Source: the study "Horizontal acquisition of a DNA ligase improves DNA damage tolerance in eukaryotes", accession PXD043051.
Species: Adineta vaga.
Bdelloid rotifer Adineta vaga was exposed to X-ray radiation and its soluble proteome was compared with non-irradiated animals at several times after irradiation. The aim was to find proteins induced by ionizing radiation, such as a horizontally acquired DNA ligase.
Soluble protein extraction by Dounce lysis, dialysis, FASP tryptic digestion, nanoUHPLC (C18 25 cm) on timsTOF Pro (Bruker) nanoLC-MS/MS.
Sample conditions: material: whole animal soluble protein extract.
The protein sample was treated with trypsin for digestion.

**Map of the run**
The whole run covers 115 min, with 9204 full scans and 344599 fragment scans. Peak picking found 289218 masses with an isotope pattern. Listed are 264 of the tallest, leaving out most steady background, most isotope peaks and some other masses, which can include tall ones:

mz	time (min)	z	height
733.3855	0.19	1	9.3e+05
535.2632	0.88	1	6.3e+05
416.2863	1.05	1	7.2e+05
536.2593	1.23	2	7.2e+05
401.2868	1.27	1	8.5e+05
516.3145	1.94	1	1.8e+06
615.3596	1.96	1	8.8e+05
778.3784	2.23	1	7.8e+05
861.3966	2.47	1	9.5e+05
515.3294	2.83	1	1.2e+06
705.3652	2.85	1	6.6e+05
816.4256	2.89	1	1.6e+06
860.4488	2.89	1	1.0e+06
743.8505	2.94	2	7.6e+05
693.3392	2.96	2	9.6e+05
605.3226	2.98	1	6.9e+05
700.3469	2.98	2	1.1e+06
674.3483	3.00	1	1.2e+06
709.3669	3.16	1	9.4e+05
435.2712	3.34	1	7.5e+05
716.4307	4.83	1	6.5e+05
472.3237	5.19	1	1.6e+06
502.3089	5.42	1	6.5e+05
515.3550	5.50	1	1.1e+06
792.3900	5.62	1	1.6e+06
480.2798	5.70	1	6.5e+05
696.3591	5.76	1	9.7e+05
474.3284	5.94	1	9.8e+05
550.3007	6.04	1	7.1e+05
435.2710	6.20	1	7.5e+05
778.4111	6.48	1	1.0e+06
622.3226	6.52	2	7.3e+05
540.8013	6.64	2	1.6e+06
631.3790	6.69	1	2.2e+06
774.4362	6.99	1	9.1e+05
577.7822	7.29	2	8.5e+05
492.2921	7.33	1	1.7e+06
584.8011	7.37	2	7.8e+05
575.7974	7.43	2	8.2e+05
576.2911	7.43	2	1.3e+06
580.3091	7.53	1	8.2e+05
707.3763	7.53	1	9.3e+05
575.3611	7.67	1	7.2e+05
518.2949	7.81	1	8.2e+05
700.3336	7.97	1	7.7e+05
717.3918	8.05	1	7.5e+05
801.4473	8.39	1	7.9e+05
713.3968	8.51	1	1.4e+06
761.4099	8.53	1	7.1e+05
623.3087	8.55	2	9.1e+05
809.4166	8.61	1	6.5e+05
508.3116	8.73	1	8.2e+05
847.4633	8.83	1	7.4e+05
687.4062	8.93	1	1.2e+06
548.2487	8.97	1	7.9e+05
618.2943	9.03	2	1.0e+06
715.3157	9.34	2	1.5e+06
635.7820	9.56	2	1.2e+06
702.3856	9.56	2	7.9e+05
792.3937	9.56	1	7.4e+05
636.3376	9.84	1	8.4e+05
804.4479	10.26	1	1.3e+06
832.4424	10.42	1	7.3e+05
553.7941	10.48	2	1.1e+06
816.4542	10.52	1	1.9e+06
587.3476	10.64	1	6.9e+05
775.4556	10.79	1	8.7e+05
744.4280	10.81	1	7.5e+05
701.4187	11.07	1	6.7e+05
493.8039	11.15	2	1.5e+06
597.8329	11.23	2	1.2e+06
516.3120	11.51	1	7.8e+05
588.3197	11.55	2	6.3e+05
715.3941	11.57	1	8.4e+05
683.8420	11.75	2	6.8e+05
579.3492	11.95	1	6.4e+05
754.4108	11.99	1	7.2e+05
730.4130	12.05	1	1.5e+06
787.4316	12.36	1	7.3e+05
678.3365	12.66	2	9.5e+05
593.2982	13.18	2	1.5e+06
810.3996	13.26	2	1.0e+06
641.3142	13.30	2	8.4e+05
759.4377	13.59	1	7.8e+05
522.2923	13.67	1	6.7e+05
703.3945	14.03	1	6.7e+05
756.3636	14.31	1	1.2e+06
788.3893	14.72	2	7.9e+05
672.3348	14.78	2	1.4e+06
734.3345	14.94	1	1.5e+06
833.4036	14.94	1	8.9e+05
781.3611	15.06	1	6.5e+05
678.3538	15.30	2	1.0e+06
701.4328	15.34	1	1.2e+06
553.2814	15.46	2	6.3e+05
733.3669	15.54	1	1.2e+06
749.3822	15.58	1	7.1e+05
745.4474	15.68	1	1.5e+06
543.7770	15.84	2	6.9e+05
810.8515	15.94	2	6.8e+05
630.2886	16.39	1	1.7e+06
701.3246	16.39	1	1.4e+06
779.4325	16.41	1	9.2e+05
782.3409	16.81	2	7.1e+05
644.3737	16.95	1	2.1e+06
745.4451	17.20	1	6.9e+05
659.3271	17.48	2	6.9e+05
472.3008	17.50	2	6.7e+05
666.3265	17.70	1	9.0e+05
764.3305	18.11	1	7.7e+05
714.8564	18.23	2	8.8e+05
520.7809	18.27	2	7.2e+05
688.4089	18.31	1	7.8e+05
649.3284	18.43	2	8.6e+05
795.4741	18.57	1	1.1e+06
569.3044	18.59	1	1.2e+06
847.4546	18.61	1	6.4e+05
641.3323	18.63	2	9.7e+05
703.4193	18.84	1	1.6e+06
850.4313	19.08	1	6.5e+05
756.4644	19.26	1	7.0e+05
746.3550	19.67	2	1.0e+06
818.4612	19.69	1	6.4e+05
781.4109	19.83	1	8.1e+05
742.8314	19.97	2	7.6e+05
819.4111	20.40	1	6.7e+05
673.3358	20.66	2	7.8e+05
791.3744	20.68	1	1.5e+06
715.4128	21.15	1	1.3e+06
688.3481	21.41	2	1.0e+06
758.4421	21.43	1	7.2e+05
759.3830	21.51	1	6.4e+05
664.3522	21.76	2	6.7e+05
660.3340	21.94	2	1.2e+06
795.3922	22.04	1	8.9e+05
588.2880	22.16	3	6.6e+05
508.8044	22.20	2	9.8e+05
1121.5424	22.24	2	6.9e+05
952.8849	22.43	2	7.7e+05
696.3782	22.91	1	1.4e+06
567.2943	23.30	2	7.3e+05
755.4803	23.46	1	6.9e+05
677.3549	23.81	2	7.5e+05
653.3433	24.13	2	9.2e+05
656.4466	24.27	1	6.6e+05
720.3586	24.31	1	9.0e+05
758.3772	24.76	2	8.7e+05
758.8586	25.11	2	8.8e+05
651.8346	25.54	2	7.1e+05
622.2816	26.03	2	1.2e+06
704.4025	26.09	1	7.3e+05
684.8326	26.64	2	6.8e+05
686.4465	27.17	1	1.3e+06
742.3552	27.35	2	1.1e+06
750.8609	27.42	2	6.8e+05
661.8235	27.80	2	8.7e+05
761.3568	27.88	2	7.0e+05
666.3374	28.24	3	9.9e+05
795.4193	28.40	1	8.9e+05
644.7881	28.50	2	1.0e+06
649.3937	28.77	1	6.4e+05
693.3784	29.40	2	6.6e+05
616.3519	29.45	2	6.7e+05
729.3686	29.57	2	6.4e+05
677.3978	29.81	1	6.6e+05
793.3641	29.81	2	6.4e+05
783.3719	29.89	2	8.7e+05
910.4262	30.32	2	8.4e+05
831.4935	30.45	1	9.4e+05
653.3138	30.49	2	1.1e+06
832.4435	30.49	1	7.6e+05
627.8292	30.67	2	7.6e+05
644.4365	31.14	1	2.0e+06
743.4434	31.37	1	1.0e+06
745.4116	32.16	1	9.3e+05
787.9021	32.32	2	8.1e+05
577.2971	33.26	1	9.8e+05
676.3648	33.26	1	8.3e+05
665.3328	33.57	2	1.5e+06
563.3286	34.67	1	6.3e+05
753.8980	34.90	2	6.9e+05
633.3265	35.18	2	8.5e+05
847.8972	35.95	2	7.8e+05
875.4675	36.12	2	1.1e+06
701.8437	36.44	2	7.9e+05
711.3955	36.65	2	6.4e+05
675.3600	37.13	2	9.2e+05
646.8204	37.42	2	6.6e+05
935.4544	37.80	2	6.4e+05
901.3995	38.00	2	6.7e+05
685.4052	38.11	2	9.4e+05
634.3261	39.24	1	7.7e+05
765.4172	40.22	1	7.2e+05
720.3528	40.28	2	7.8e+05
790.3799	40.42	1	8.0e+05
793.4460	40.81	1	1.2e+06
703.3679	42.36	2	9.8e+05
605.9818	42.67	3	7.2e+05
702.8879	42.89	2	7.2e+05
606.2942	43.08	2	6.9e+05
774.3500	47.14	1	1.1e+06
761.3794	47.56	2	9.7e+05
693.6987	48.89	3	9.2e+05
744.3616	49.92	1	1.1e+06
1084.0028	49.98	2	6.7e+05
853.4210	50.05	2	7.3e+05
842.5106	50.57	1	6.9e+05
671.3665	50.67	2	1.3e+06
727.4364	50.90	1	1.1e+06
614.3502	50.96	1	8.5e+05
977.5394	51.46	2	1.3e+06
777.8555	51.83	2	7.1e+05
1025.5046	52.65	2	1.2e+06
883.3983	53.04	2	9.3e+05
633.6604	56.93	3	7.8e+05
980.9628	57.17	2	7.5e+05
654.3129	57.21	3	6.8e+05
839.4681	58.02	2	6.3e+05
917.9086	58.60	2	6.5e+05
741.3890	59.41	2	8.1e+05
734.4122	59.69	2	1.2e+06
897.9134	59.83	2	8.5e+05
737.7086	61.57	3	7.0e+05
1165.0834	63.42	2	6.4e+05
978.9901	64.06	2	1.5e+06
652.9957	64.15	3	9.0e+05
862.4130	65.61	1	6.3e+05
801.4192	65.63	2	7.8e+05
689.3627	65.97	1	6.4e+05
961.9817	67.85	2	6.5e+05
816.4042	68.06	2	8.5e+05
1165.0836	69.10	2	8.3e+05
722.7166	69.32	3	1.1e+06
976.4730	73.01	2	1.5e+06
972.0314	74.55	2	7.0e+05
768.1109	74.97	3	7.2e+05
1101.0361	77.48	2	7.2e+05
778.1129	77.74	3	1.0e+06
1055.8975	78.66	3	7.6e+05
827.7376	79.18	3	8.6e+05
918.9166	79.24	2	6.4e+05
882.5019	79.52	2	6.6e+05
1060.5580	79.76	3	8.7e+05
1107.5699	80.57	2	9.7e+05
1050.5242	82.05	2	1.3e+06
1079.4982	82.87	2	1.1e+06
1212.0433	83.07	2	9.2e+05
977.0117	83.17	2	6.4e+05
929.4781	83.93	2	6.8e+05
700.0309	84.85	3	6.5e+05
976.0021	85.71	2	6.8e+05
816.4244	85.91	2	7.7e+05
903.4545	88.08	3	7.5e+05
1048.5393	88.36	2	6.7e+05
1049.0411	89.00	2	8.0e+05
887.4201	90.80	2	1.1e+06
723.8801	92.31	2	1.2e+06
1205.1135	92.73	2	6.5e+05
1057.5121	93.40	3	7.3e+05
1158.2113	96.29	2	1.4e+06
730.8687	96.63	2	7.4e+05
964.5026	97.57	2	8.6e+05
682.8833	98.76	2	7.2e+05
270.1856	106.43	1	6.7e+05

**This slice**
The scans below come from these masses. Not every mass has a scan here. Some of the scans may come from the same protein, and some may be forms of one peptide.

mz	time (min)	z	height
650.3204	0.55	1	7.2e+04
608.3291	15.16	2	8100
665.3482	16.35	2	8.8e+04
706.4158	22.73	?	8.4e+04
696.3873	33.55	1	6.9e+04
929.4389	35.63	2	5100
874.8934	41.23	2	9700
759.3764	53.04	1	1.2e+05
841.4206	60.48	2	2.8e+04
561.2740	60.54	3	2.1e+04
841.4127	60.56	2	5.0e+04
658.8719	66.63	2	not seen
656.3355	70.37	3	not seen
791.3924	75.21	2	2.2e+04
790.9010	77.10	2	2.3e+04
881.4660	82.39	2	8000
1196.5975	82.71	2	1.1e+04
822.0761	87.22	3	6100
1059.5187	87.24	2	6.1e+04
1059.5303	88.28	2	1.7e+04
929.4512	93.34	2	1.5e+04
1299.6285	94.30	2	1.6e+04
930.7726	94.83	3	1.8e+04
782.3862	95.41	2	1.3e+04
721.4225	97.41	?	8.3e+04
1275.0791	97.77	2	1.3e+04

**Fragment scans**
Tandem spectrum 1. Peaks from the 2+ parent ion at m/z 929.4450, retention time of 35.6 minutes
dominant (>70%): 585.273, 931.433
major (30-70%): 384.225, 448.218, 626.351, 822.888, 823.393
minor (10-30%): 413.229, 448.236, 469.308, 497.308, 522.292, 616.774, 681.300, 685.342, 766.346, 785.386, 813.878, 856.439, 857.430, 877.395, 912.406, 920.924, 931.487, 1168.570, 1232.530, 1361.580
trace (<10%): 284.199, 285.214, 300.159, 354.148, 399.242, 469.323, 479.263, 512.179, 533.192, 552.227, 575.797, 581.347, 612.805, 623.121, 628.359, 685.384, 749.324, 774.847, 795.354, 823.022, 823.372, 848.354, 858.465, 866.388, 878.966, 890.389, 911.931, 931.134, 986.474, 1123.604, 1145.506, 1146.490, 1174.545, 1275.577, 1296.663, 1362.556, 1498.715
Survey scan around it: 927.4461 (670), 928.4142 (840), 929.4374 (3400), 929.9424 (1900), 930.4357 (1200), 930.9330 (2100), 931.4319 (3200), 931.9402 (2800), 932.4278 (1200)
Top candidate: NVLGIESC[Carbamidomethyl]EATVHSGER
Est. probability: 99%
Source protein: Methyltransferase domain-containing protein (EDS130_LOCUS14250, A0A814FP74, Adineta ricciae)
Peak assignments:
- y5, 585.273
- y15^2 isotope, 823.393
- b6, 626.351
- y15^2, 822.888
- b4, 384.225
- y4, 448.218
- y7, 785.386
- y12, 1361.580
- y11^2, 616.774
- y11, 1232.530
- y14^2, 766.346
- parent-17^2, 920.924
- y12^2, 681.300
- y8, 856.439
- y15-18^2, 813.878
- b5, 497.308
- GIE internal, 300.159
- y10, 1145.506
- LGI internal, 284.199
- b11, 1174.545

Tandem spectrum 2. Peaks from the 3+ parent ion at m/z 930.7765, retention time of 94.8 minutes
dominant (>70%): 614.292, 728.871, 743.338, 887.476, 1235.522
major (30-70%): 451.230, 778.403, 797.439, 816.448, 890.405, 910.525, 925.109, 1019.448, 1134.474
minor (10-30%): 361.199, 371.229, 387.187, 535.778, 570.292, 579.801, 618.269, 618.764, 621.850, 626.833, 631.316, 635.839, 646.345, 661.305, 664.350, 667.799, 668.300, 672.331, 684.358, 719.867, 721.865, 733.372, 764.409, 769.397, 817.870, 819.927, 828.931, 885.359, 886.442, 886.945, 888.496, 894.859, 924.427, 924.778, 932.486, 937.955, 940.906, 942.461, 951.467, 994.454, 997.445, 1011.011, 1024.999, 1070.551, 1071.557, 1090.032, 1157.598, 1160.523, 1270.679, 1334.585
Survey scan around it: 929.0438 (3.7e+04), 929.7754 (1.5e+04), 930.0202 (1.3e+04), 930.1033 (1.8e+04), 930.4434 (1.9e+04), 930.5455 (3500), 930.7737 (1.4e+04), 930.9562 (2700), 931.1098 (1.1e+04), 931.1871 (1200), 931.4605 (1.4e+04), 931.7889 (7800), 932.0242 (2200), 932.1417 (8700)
Top candidate: IKETPDLLC[Carbamidomethyl]SLGEVTDEFEYFER
Est. probability: 99%
Source protein: Tetratricopeptide repeat protein 27 (XAT740_LOCUS38653, A0A815S470, Adineta ricciae)
Peak assignments:
- b13^2, 728.871
- y4, 614.292
- y9, 1235.522
- y5, 743.338
- b14^2, 778.403
- y6, 890.405
- y8, 1134.474
- b7, 797.439
- y7, 1019.448
- b8, 910.525
- y3, 451.230
- parent-17^3, 925.109
- y10^2 isotope, 668.300
- b15^2, 828.931
- SLGE internal, 387.187
- b14-18^2, 769.397
- y10, 1334.585
- y15^2, 940.906
- b10-18^2, 570.292
- y16^2, 997.445
- b6, 684.358
- b9^2, 535.778
- b16^2 isotope, 886.945
- y10^2, 667.799
- b17-17^2, 942.461
- b16^2, 886.442
- b12^2, 664.350
- b11-18^2, 626.833
- parent-18^3, 924.778
- b11, 1270.679
- y9^2 isotope, 618.764
- b11^2, 635.839
- b15-18^2, 819.927
- y9^2, 618.269
- b9, 1070.551
- b13-18^2, 719.867
- b3, 371.229
- b10, 1157.598

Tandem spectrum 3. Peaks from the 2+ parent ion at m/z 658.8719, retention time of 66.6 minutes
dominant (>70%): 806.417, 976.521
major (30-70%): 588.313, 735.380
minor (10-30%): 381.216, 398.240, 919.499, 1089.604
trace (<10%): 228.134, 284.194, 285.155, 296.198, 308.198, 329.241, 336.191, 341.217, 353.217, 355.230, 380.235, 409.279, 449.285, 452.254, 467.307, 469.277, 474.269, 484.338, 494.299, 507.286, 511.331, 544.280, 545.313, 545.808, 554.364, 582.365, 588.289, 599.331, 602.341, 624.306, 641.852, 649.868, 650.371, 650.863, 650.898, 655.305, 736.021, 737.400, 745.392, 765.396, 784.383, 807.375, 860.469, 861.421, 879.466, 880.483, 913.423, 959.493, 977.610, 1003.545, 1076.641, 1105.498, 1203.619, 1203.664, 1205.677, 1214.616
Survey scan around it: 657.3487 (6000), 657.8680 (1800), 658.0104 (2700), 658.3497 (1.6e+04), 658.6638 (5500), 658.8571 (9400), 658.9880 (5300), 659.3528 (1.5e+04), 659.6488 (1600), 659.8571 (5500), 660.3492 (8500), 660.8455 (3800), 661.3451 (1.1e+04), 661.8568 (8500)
Top candidate: INIGLAFNEAVR
Est. probability: 99%
Source protein: a variant or close relative of urocanate hydratase (JYZ213_LOCUS20212, A0A818YQR1, Adineta steineri)
Peak assignments:
- y9, 976.521
- y7, 806.417
- y6, 735.380
- y5, 588.313
- y10, 1089.604
- y8, 919.499
- b4, 398.240
- b4-17, 381.216
- b2, 228.134
- a6, 554.364
- b5, 511.331
- NIG internal, 285.155
- parent-18^2 isotope, 650.371
- parent-18^2, 649.868
- y11, 1203.664
- b3, 341.217
- y10^2, 545.313
- y4, 474.269
- b4-18, 380.235
- y9-17, 959.493
- b5-17, 494.299
- b6, 582.365

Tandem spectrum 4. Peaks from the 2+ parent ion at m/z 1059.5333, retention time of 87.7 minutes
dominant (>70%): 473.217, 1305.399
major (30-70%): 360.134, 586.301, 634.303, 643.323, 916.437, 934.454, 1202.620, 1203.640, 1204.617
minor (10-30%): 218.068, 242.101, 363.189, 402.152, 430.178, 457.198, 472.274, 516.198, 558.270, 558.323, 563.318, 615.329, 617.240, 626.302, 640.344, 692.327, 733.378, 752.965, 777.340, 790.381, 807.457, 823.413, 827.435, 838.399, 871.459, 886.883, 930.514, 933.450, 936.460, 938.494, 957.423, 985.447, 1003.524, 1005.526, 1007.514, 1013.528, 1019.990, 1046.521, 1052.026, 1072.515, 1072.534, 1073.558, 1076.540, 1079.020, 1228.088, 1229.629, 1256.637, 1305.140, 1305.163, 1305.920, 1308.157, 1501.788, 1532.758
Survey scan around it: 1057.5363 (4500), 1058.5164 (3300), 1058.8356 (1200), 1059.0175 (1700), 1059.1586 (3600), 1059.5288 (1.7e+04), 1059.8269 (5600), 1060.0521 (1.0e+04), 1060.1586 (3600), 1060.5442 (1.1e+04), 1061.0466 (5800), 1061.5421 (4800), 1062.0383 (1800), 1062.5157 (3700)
Top candidate: no confident match

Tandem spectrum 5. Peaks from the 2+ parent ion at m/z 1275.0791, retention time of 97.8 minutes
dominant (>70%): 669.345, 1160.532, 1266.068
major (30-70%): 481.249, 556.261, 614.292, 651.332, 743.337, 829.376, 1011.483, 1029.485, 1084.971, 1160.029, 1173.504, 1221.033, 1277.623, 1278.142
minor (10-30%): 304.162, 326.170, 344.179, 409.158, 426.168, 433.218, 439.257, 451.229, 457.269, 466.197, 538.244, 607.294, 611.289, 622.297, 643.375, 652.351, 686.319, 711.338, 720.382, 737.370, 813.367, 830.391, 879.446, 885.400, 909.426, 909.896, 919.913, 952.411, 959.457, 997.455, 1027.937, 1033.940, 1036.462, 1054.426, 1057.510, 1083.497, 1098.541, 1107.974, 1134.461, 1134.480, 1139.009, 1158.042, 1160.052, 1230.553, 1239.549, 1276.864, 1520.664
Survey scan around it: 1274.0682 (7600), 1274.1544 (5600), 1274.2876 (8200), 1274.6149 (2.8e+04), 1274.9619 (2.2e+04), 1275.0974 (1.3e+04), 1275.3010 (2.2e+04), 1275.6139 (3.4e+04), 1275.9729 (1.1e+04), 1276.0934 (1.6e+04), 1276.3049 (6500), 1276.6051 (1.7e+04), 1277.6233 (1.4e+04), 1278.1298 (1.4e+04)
Relative to scan 2, the neutral mass is about 241.16 Da lighter. The peaks in common include scan 2's y3, y4, y5, y8 and y16^2. Shifted by that mass: scan 2's b7 to 556.261 (b5 here), b8 to 669.345 (b6 here), b9 to 829.376 (b7 here).
Top candidate: ETPDLLC[Carbamidomethyl]SLGEVTDEFEYFER
Est. probability: 99%
Source protein: Tetratricopeptide repeat protein 27 (XAT740_LOCUS38653, A0A815S470, Adineta ricciae)
Peak assignments:
- y19^2 isotope, 1160.532
- b6, 669.345
- parent-18^2, 1266.068
- b6-18, 651.332
- y5, 743.337
- y19^2, 1160.029
- b7, 829.376
- b5, 556.261
- b9, 1029.485
- y4, 614.292
- b9-18, 1011.483
- b5-18, 538.244
- y3, 451.229
- PDLLC[Carbamidomethyl]S internal, 686.319
- y16^2, 997.455
- y8, 1134.480
- y12, 1520.664
- y3-18, 433.218
- PDL internal, 326.170
- y2, 304.162
- PDLL internal, 439.257

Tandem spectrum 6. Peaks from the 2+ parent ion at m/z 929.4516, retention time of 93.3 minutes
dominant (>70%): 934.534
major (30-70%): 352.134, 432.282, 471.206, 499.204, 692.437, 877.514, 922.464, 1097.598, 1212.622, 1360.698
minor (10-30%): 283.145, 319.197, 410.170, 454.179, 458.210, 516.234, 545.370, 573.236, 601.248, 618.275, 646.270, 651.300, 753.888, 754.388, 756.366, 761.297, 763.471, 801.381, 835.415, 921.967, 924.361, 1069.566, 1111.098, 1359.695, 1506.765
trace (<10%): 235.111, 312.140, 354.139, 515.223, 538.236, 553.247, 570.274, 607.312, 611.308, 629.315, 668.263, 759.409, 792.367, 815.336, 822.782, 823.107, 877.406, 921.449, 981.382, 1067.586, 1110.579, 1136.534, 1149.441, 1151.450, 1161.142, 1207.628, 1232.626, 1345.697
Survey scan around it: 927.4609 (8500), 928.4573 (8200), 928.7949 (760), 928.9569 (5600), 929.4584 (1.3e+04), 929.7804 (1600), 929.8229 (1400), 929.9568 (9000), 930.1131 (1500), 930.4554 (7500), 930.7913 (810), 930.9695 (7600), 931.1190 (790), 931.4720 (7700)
Top candidate: GMYFFDYGNAFLLTAK
Est. probability: 99%
Source protein: urocanate hydratase (JYZ213_LOCUS20212, A0A818YQR1, Adineta steineri)
Peak assignments:
- y9, 934.534
- b3, 352.134
- y11, 1212.622
- y10, 1097.598
- a4, 471.206
- y6, 692.437
- b4, 499.204
- y12 isotope, 1360.698
- y8, 877.514
- y4, 432.282
- y12, 1359.695
- YFFD internal, 573.236
- y5, 545.370
- y7, 763.471
- b6, 761.297
- y3, 319.197
- y13^2 isotope, 754.388
- a5, 618.275
- b5, 646.270
- y14^2, 835.415
- FFD internal, 410.170
- y13, 1506.765
- y13^2, 753.888
- b7, 924.361
- YFF internal, 458.210
- b8, 981.382
- b10-17, 1149.441

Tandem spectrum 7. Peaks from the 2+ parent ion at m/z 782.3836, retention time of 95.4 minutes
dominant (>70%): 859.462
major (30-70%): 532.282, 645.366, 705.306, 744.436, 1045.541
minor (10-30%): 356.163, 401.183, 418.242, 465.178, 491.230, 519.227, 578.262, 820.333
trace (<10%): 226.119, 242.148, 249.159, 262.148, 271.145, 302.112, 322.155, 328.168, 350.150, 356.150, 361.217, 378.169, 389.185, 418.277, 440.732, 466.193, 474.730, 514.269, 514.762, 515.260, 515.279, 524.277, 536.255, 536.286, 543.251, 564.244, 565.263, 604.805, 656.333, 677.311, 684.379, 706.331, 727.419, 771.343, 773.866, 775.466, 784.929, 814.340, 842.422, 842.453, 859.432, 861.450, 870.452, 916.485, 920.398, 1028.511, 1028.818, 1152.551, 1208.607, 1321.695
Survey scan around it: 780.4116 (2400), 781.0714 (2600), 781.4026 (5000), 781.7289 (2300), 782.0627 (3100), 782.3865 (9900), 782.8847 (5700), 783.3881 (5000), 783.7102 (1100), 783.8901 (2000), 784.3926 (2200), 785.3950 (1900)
Top candidate: [Gln->pyro-Glu]-QMLYWDVINGVSR
Est. probability: 99%
Source protein: urocanate hydratase (JYZ213_LOCUS20212, A0A818YQR1, Adineta steineri)
Peak assignments:
- y8, 859.462
- y6, 645.366
- y9, 1045.541
- y5, 532.282
- y7, 744.436
- b5, 705.306
- b4, 519.227
- b3, 356.163
- YWD internal, 465.178
- a4, 491.230
- b6, 820.333
- WDV internal, 401.183
- y4, 418.242
- LYWD internal, 578.262
- y10, 1208.607
- y5-17, 515.260
- YW-28 internal, 322.155
- YW internal, 350.150
- y2, 262.148
- y9-17^2, 514.762
- YWDV internal, 564.244
- a3, 328.168
- parent-17^2, 773.866
- WD internal, 302.112
- a5, 677.311
- y9-17, 1028.511
- y11, 1321.695
- y3, 361.217
- y5-18, 514.269
- y10^2, 604.805

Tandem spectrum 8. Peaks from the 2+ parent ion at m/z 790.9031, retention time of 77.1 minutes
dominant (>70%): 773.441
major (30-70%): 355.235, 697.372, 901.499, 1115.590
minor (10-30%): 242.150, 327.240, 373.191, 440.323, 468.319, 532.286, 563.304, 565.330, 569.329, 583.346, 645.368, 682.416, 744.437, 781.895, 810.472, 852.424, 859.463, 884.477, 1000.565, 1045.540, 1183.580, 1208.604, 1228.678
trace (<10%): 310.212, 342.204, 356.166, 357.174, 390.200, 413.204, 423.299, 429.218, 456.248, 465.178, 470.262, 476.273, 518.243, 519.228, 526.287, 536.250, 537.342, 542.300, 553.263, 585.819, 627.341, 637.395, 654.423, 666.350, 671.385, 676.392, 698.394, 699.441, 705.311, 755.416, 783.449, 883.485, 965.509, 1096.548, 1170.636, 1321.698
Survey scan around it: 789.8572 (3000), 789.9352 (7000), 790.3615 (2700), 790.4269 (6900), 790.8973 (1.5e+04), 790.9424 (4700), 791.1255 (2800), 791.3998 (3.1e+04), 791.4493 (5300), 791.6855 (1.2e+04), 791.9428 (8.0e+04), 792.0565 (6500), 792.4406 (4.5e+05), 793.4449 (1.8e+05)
Relative to scan 7, the neutral mass is about 17.04 Da heavier. The peaks in common include that scan's y5, y6, y7, y8, y9, y10 and y11. Shifted by that mass: that scan's b3 to 373.191.
Top candidate: QMLYWDVINGVSR
Est. probability: 99%
Source protein: urocanate hydratase (JYZ213_LOCUS20212, A0A818YQR1, Adineta steineri)
Peak assignments:
- parent-18^2, 781.895
- y9, 1045.540
- y8, 859.463
- y6, 645.368
- y7, 744.437
- y10, 1208.604
- b3, 373.191
- y5, 532.286
- b4, 536.250
- y11, 1321.698
- YWD internal, 465.178
- b4-17, 519.228
- b3-17, 356.166
- b4-18, 518.243
- b5-17, 705.311

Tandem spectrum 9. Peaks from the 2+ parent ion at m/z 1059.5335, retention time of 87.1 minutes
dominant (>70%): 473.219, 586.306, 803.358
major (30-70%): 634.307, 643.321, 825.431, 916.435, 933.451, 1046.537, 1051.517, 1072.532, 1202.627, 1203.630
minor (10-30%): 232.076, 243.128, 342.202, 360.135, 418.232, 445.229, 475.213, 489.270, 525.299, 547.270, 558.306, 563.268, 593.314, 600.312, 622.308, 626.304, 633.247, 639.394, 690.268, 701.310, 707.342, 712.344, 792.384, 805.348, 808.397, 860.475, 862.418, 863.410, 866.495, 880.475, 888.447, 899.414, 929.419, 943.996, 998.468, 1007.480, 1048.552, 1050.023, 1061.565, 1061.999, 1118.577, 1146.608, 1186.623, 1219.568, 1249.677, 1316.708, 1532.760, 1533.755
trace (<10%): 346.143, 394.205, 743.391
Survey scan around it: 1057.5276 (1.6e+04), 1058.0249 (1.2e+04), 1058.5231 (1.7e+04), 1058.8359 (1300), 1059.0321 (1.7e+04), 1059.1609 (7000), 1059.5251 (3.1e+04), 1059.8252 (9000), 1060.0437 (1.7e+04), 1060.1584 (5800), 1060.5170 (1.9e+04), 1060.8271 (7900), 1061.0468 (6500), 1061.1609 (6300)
Top candidate: no reliable match

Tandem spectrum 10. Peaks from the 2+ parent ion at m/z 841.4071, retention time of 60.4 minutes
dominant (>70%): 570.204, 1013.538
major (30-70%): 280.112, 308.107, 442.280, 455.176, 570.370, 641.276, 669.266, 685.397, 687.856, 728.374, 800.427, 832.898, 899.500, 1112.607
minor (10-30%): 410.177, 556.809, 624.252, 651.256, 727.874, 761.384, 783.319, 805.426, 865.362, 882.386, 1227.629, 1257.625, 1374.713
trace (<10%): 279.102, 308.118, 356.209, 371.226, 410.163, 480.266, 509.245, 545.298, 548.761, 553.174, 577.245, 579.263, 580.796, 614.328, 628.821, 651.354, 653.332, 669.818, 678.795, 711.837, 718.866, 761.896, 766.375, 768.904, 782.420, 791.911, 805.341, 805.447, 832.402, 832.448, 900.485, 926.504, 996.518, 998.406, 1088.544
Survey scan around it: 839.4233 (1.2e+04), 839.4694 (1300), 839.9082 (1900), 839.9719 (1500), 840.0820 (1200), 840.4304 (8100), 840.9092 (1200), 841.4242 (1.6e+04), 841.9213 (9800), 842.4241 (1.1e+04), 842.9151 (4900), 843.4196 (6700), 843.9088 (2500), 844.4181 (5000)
Top candidate: C[Carbamidomethyl]FFDVNVDDKPLGR
Est. probability: 75%
Other candidates: something unlisted [25%]
Peak assignments:
- b4, 570.204
- y9, 1013.538
- y4, 442.280
- y7, 800.427
- y5, 570.370
- parent-17^2, 832.898
- y12^2, 687.856
- a2, 280.112
- y6, 685.397
- y8, 899.500
- b2, 308.107
- a5, 641.276
- b5, 669.266
- y10, 1112.607
- b3, 455.176
- y11, 1227.629
- y10^2, 556.809
- y12, 1374.713
- y13^2, 761.384
- b5-18, 651.256
- b7-17, 865.362
- b6, 783.319
- b7, 882.386
- y9-17, 996.518
- y7-18, 782.420
- y11^2, 614.328
- parent-18^2, 832.402

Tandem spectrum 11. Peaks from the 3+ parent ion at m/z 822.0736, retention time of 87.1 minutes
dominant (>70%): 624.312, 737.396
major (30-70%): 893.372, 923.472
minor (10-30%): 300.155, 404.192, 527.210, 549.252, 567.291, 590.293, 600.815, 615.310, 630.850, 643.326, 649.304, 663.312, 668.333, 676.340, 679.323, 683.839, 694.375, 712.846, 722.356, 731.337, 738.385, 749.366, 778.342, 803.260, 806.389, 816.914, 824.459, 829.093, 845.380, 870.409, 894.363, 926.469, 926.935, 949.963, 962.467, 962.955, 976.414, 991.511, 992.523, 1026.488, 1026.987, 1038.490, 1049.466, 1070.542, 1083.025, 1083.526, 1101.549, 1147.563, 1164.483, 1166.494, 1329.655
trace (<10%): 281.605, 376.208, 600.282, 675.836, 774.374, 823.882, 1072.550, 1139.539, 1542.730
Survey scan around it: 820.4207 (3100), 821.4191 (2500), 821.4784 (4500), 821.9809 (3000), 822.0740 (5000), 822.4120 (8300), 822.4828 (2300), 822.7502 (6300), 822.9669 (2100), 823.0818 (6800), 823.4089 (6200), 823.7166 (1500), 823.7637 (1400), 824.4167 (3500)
Top candidate: AVEINSLQHDTWFWLGSSAFR
Est. probability: 90%
Source protein: Tetratricopeptide repeat protein 27 (XAT740_LOCUS38653, A0A815S470, Adineta ricciae)
Peak assignments:
- y6, 624.312
- y7, 737.396
- y8, 923.472
- y18^2 isotope, 1083.526
- y5, 567.291
- y17^2 isotope, 1026.987
- y19^2, 1147.563
- y18^2, 1083.025
- y17^2, 1026.488
- b3, 300.155
- y18^3, 722.356
- b9, 992.523
- y9, 1070.542

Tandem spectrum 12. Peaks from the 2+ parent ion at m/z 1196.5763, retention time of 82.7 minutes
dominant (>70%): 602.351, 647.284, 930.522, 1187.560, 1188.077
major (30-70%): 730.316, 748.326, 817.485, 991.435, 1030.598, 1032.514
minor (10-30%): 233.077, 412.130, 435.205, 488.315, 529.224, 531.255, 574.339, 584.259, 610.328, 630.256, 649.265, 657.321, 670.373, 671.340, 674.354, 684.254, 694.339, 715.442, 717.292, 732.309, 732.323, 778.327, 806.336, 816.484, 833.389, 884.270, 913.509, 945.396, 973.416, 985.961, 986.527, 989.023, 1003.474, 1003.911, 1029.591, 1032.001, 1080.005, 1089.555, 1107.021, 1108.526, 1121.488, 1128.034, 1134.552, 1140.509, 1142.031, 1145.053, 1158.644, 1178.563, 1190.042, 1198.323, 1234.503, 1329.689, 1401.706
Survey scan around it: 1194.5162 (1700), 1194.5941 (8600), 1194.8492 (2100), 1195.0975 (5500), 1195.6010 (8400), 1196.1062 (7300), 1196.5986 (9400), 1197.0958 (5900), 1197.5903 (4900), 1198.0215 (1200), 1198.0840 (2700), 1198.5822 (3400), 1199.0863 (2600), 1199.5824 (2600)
Top candidate: C[Carbamidomethyl]AVSQTSGWENEINTINDILK
Est. probability: 90%
Source protein: Tetratricopeptide repeat protein 27 (XAT740_LOCUS38653, A0A815S470, Adineta ricciae)
Peak assignments:
- b6, 647.284
- y5, 602.351
- parent-17^2, 1188.077
- y8, 930.522
- parent-18^2, 1187.560
- b7-17, 717.292
- y7, 816.484
- y4, 488.315
- b6-17, 630.256
- y8-17, 913.509
- y6, 715.442

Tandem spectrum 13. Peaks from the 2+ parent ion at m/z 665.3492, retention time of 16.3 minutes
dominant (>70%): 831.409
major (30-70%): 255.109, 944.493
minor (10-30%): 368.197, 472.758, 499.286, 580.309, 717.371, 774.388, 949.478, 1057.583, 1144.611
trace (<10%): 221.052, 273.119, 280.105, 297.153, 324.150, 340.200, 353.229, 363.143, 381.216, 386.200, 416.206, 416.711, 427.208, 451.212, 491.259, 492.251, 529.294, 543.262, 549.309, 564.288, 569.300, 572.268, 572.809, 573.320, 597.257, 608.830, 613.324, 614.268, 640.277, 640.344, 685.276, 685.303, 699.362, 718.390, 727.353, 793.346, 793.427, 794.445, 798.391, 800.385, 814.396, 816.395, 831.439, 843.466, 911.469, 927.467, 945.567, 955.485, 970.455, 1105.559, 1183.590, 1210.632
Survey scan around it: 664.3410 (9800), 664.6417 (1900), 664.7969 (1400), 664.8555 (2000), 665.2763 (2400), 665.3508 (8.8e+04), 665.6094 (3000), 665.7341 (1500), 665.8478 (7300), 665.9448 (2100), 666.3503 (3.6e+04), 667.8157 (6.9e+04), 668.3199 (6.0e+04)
Top candidate: NASLIGGHAQYAK
Est. probability: 99%
Source protein: BRCA1-associated protein (EDS130_LOCUS4186, A0A813RUT4, Adineta ricciae)
Peak assignments:
- y8, 831.409
- y9, 944.493
- b3-18, 255.109
- y5, 580.309
- y11, 1144.611
- y9^2, 472.758
- b4-18, 368.197
- b10, 949.478
- y10, 1057.583
- y6, 717.371
- y7, 774.388
- b5, 499.286
- y3, 381.216
- y10^2, 529.294
- b7, 613.324
- y11^2, 572.809
- b4, 386.200
- y9-17, 927.467
- y4-17, 492.251
- y4-18, 491.259
- y11-17^2, 564.288
- y8-17, 814.396
- b3, 273.119
- y8^2, 416.206
- b12, 1183.590

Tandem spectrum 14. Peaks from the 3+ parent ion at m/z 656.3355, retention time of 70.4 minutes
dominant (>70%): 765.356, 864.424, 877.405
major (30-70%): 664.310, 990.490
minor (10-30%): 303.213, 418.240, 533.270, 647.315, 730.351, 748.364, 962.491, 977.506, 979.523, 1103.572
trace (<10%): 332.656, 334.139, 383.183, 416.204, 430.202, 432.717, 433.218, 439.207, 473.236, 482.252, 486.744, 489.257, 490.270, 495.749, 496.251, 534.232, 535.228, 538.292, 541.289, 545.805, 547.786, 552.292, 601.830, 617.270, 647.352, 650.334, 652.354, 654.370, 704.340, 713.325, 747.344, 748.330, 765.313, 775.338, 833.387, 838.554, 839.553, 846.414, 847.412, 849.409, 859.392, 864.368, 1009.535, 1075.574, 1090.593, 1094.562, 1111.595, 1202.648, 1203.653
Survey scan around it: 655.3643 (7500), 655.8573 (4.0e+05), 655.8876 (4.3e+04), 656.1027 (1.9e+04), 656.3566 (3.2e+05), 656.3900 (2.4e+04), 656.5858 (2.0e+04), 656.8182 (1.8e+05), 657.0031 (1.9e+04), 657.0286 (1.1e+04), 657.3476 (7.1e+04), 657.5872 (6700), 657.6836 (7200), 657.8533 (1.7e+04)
Top candidate: FRD[Methyl]DLSELIVTMDDKR
Est. probability: 20%
Other candidates: FRDDLSE[Methyl]LIVTMDDKR [15%]; FR[Methyl]DDLSELIVTMDDKR [10%]; something unlisted [55%]
Source protein: Uncharacterized protein (EDS130_LOCUS11799, A0A814CIG4, Adineta ricciae), if the peptide is right
Peak assignments under the best match:
- y6, 765.356
- b7, 877.405
- y7, 864.424
- b8, 990.490
- y5, 664.310
- y8, 977.506
- b9, 1103.572
- y4, 533.270
- b6-18, 730.351
- y2, 303.213
- a8, 962.491
- b6, 748.364
- y3, 418.240
- a7, 849.409
- b8^2 isotope, 496.251
- b8^2, 495.749
- a9, 1075.574
- b7^2, 439.207
- y7-17, 847.412
- b3, 433.218
- y6^2, 383.183
- y8^2, 489.257
- b9^2, 552.292
- y7-18, 846.414
- y6-17, 748.330
- b7-18^2, 430.202
- y7^2, 432.717
- y6-18, 747.344
- b7-18, 859.392
- b8-18^2, 486.744
- y9, 1090.593
- y5^2, 332.656
- b11^2, 652.354
- parent-18^3, 650.334
- b10^2, 601.830
- y9^2, 545.805
- b10 isotope, 1203.653
- b10, 1202.648

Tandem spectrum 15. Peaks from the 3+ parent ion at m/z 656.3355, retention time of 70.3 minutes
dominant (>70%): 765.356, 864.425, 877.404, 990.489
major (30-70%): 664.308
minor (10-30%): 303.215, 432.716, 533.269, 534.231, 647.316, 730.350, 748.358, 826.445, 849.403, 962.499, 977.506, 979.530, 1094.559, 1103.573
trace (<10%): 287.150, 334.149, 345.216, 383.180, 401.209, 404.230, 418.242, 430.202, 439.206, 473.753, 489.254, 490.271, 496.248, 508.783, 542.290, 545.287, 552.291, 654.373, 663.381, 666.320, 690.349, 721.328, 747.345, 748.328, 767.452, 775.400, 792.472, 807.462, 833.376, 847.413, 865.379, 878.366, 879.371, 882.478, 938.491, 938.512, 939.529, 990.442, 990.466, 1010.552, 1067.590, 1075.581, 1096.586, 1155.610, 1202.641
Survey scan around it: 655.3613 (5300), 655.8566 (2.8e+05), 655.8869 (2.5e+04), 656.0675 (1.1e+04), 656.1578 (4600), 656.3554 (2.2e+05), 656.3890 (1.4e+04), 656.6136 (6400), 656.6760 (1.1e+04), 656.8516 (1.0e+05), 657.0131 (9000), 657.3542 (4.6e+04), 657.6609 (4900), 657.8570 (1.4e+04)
Top candidate: FRDDLSE[Methyl]LIVTMDDKR
Est. probability: 25%
Other candidates: something unlisted [75%]
Source protein: Uncharacterized protein (EDS130_LOCUS11799, A0A814CIG4, Adineta ricciae), if the peptide is right
Peak assignments:
- b7, 877.404
- y6, 765.356
- y7, 864.425
- b8, 990.489
- y5, 664.308
- y8, 977.506
- y4, 533.269
- b9, 1103.573
- y2, 303.215
- b5, 647.316
- a8, 962.499
- b4, 534.231
- y7^2, 432.716
- b7^2, 439.206
- b7-18^2, 430.202
- b9^2, 552.291
- y3, 418.242
- b10, 1202.641
- y6^2, 383.180
- y6-18, 747.345
- a9, 1075.581
- y6-17, 748.328
- b2-17, 287.150
- y8^2, 489.254

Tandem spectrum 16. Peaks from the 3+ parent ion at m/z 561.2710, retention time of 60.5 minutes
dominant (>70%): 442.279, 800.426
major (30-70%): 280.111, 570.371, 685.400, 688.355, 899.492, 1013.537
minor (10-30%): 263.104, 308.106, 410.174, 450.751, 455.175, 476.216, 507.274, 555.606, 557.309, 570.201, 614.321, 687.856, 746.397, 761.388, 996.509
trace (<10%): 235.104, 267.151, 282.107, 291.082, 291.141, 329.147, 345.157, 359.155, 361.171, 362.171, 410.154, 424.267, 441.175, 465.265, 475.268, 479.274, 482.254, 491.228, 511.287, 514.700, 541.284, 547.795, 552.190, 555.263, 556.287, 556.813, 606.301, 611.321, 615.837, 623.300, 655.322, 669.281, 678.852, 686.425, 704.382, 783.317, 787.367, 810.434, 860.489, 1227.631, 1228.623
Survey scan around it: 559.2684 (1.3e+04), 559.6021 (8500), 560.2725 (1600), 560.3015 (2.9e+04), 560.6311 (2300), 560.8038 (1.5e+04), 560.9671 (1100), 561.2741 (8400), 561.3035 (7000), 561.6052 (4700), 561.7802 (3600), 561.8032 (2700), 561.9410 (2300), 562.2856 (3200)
Top candidate: C[Carbamidomethyl]FFDVNVDDKPLGR
Est. probability: 75%
Other candidates: something unlisted [25%]
Peak assignments:
- y4, 442.279
- y7, 800.426
- y5, 570.371
- a2, 280.111
- y9, 1013.537
- y12^2 isotope, 688.355
- y8, 899.492
- y6, 685.400
- y12^2, 687.856
- b4, 570.201
- FD internal, 263.104
- y11^2, 614.321
- FFD internal, 410.174
- y9^2, 507.274
- y13^2, 761.388
- FDVN internal, 476.216
- y9-17, 996.509
- b2, 308.106
- b3, 455.175
- FDV internal, 362.171
- y10^2, 556.813
- DDK internal, 359.155
- y11, 1227.631
- b4-18, 552.190
- y12-18^2, 678.852
- b6, 783.317
- DVN internal, 329.147
- y10-18^2, 547.795
- parent-18^3, 555.263
- y4-18, 424.267

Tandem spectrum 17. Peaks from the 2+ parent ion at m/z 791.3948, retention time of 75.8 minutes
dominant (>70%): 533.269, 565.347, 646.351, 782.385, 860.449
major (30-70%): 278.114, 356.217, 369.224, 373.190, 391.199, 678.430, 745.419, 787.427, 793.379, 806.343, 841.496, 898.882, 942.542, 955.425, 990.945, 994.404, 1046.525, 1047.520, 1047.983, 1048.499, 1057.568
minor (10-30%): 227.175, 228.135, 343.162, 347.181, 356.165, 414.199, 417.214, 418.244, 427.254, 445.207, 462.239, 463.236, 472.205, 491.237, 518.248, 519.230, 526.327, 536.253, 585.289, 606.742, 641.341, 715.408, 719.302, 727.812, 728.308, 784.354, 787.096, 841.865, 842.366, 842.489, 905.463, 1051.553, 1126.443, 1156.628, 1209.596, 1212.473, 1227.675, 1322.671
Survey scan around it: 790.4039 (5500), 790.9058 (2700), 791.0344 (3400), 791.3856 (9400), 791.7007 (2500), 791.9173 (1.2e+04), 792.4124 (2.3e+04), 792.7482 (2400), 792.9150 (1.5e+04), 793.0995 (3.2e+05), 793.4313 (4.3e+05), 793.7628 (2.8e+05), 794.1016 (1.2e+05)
Against scan 8, the neutral mass is about 0.98 Da heavier. The peaks in common include scan 8's b3 and b4. Moved by the same mass: scan 8's y5 to 533.269, y6 to 646.351, y7 to 745.419, y8 to 860.449, y9 to 1046.525.
Top candidate: QMLYWDVIN[Deamidated]GVSR
Est. probability: 99%
Source protein: urocanate hydratase (JYZ213_LOCUS20212, A0A818YQR1, Adineta steineri)
Peak assignments:
- y8, 860.449
- parent-18^2, 782.385
- y5, 533.269
- y6, 646.351
- y9 isotope, 1047.520
- y9, 1046.525
- y7, 745.419
- b3, 373.190
- y10, 1209.596
- y4, 418.244
- y11, 1322.671
- b4-18, 518.248
- b4, 536.253
- LYW internal, 463.236
- b3-17, 356.165
- b4-17, 519.230

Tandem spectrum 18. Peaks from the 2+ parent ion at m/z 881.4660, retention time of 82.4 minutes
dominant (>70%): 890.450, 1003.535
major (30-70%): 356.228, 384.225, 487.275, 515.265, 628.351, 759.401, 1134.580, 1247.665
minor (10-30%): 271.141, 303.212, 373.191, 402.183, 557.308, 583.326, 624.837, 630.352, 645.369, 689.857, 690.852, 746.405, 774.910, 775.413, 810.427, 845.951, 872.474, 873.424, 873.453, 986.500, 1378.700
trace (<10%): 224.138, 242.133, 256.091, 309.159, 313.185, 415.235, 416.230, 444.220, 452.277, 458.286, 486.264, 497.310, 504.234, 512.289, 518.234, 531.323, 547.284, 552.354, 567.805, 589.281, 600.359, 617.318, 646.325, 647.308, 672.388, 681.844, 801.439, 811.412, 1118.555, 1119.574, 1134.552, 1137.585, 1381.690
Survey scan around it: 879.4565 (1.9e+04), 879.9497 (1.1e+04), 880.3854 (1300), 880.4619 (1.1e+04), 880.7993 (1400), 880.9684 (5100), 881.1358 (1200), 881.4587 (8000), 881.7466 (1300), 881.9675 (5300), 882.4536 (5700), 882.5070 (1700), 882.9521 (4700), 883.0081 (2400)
Top candidate: AAAGIMLMIMNNLDRK
Est. probability: 99%
Source protein: urocanate hydratase (JYZ213_LOCUS20212, A0A818YQR1, Adineta steineri)
Peak assignments:
- y8, 1003.535
- y7, 890.450
- y9, 1134.580
- b8, 759.401
- b6, 515.265
- b5, 384.225
- b7, 628.351
- y10, 1247.665
- a5, 356.228
- y11^2, 689.857
- b4, 271.141
- y11, 1378.700
- y2, 303.212
- y14^2, 810.427
- b9, 872.474
- y5, 645.369
- y12^2, 746.405
- y7-17, 873.424
- y13^2, 774.910
- y8-17, 986.500
- AGIM internal, 373.191
- y15^2, 845.951
- y4, 531.323
- AAGI internal, 313.185
- a7, 600.359

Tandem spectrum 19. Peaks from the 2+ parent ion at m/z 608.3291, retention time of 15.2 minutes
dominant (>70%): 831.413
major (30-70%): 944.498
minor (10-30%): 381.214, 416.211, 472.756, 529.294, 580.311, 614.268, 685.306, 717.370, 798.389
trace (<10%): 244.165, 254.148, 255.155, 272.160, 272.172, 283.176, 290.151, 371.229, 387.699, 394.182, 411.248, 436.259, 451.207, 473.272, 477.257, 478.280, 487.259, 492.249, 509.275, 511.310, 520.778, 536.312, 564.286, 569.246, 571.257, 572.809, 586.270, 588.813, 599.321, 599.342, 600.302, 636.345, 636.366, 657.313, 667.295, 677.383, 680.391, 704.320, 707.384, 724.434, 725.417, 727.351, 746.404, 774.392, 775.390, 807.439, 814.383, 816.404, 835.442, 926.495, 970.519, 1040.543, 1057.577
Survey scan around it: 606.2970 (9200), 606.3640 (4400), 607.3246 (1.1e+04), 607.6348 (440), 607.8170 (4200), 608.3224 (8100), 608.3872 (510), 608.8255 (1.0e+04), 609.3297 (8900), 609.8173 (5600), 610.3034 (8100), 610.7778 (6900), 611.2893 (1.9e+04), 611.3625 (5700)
Compared with scan 13, the neutral mass is about 114.04 Da lighter. Recurring here: scan 13's y7, y8, y8^2, y9, y9^2, y10, y10^2 and y11^2. Shifted by that mass: scan 13's b4 to 272.160 (b3 here), b10 to 835.442 (b9 here).
Top candidate: ASLIGGHAQYAK
Est. probability: 99%
Source protein: BRCA1-associated protein (EDS130_LOCUS4186, A0A813RUT4, Adineta ricciae)
Peak assignments:
- y8, 831.413
- y9, 944.498
- y5, 580.311
- y9^2, 472.756
- y6, 717.370
- y10^2, 529.294
- y8^2, 416.211
- y3, 381.214
- y7, 774.392
- y8-17, 814.383
- b7, 636.345
- y11^2, 572.809
- y4, 509.275
- GHAQ internal, 394.182
- y10-17^2, 520.778
- b9, 835.442
- b3-18, 254.148
- y4-17, 492.249
- y10, 1057.577
- b3, 272.160
- a3, 244.165
- parent-18^2, 599.321
- b8, 707.384
- y10-17, 1040.543
- SLIG internal, 371.229
- y7^2, 387.699

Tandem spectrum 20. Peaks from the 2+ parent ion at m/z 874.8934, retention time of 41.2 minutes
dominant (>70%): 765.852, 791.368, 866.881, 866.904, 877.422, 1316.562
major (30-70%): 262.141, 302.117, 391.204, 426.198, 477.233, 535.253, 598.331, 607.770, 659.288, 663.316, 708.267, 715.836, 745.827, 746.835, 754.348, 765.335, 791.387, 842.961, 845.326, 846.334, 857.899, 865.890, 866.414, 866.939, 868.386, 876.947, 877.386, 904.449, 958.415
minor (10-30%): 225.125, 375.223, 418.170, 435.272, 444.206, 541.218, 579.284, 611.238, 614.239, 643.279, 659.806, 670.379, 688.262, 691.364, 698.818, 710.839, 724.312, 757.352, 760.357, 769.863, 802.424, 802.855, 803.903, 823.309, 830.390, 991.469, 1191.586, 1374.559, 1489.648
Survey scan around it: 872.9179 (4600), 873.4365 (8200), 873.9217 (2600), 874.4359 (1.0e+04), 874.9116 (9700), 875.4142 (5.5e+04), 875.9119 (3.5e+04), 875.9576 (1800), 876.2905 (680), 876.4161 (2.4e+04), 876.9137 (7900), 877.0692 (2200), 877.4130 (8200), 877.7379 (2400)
Top candidate: SMTLC[Carbamidomethyl]DHIQQC[Carbamidomethyl]IDK
Est. probability: 99%
Source protein: Tetratricopeptide repeat protein 27 (XAT740_LOCUS38653, A0A815S470, Adineta ricciae)
Peak assignments:
- y12^2, 765.852
- y10, 1316.562
- y6, 791.368
- parent-18^2, 865.890
- y2, 262.141
- b6, 708.267
- y7, 904.449
- b8, 958.415
- b3-18, 302.117
- b10^2, 607.770
- y4, 535.253
- b7, 845.326
- y5, 663.316
- y3, 375.223
- y12-17^2, 757.352
- b11, 1374.559
Further peaks fit a co-eluting peptide: EISNDSLNGELTSAGDK, 2+, precursor 875.41. Ions: b4 444.206, y5 477.233, y7 691.364, y9 877.422, y10 991.469, y12 1191.586

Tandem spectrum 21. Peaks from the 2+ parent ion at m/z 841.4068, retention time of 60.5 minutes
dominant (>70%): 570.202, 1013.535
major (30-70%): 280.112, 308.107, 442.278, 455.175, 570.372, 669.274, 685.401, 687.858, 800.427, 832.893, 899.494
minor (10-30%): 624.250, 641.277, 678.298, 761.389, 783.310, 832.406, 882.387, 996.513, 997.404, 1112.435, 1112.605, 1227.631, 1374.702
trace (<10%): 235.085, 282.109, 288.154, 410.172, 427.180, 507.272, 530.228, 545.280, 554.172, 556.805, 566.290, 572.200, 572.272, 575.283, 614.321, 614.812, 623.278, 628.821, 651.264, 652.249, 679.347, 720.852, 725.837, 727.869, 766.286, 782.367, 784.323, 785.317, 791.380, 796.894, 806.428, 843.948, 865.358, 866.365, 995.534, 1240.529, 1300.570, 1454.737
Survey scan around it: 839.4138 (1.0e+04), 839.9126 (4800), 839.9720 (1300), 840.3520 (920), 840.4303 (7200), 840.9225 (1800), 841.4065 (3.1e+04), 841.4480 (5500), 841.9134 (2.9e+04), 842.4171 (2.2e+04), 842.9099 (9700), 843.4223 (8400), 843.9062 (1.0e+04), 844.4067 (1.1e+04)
Top candidate: C[Carbamidomethyl]FFDVNVDDKPLGR
Est. probability: 75%
Other candidates: something unlisted [25%]
Peak assignments:
- y9, 1013.535
- b4, 570.202
- y4, 442.278
- y5, 570.372
- y7, 800.427
- parent-17^2, 832.893
- y6, 685.401
- b5, 669.274
- y12^2, 687.858
- b2, 308.107
- a2, 280.112
- b3, 455.175
- y8, 899.494
- y10, 1112.605
- b7, 882.387
- y11, 1227.631
- a5, 641.277
- b9, 1112.435
- b6, 783.310
- parent-18^2, 832.406
- y12, 1374.702
- y13^2, 761.389
- y9-17, 996.513
- b8, 997.404
- y11^2, 614.321
- FFD internal, 410.172
- a3, 427.180
- b7-17 isotope, 866.365
- b7-17, 865.358
- b6-17, 766.286
- b5-18, 651.264
- y12-17^2, 679.347
- y9^2, 507.272
- y10^2, 556.805
- b12^2, 725.837
- b10, 1240.529
- y9-18, 995.534

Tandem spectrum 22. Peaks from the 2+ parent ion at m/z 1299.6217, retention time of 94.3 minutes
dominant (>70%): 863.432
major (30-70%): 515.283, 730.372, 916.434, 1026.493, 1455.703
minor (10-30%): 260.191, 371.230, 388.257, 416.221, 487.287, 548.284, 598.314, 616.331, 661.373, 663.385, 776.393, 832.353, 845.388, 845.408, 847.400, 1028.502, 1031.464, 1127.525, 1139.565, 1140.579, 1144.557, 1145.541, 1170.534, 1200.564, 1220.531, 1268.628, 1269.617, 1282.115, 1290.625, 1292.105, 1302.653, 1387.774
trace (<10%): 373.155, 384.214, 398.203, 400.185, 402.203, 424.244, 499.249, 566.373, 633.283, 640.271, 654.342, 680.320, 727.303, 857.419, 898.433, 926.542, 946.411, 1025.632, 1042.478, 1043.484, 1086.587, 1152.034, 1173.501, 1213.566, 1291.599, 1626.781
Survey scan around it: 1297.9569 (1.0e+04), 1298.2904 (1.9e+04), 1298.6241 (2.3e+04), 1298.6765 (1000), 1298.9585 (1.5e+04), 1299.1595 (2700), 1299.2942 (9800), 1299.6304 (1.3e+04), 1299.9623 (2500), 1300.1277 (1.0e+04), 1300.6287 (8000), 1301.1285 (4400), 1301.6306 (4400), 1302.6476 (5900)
Top candidate: unidentified

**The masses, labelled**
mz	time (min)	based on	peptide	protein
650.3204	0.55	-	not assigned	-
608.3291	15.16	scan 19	ASLIGGHAQYAK	BRCA1-associated protein (A0A813RUT4)
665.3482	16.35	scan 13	NASLIGGHAQYAK	BRCA1-associated protein (A0A813RUT4)
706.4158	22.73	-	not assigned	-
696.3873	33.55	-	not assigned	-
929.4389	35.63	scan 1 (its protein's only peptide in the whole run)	NVLGIESC[Carbamidomethyl]EATVHSGER	Methyltransferase domain-containing protein (A0A814FP74) (rests on one peptide)
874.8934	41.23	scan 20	SMTLC[Carbamidomethyl]DHIQQC[Carbamidomethyl]IDK	Tetratricopeptide repeat protein 27 (A0A815S470)
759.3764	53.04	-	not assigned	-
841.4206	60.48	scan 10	C[Carbamidomethyl]FFDVNVDDKPLGR (uncertain)	-
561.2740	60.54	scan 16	C[Carbamidomethyl]FFDVNVDDKPLGR (uncertain)	-
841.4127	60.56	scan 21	C[Carbamidomethyl]FFDVNVDDKPLGR (uncertain)	-
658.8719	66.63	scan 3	INIGLAFNEAVR	a variant or close relative of urocanate hydratase (A0A818YQR1)
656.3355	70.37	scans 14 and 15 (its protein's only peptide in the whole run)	FRDDLSE[Methyl]LIVTMDDKR (only a guess)	Uncharacterized protein (A0A814CIG4), if the peptide is right (rests on one peptide)
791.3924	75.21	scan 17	QMLYWDVIN[Deamidated]GVSR	urocanate hydratase (A0A818YQR1)
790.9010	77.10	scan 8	QMLYWDVINGVSR	urocanate hydratase (A0A818YQR1)
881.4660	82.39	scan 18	AAAGIMLMIMNNLDRK	urocanate hydratase (A0A818YQR1)
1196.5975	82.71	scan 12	C[Carbamidomethyl]AVSQTSGWENEINTINDILK	Tetratricopeptide repeat protein 27 (A0A815S470)
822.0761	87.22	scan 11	AVEINSLQHDTWFWLGSSAFR	Tetratricopeptide repeat protein 27 (A0A815S470)
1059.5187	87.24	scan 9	not assigned	-
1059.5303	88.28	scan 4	not assigned	-
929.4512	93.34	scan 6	GMYFFDYGNAFLLTAK	urocanate hydratase (A0A818YQR1)
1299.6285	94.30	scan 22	not assigned	-
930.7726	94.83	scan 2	IKETPDLLC[Carbamidomethyl]SLGEVTDEFEYFER	Tetratricopeptide repeat protein 27 (A0A815S470)
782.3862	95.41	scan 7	[Gln->pyro-Glu]-QMLYWDVINGVSR	urocanate hydratase (A0A818YQR1)
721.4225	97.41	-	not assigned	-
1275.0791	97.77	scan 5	ETPDLLC[Carbamidomethyl]SLGEVTDEFEYFER	Tetratricopeptide repeat protein 27 (A0A815S470)

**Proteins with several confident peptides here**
- Scans 2, 5, 11, 12 and 20: 5 peptides of Tetratricopeptide repeat protein 27 (XAT740_LOCUS38653, A0A815S470, Adineta ricciae). These scans cover residues 173-186, 483-505, 541-561 and 729-749 of its 825 residues.
- Scans 3, 6, 7, 8, 17 and 18: 4 peptides of urocanate hydratase (JYZ213_LOCUS20212, A0A818YQR1, Adineta steineri) or of its close relatives.
- Scans 13 and 19: 2 peptides of BRCA1-associated protein (EDS130_LOCUS4186, A0A813RUT4, Adineta ricciae). These scans cover residues 6-18 of its 725 residues.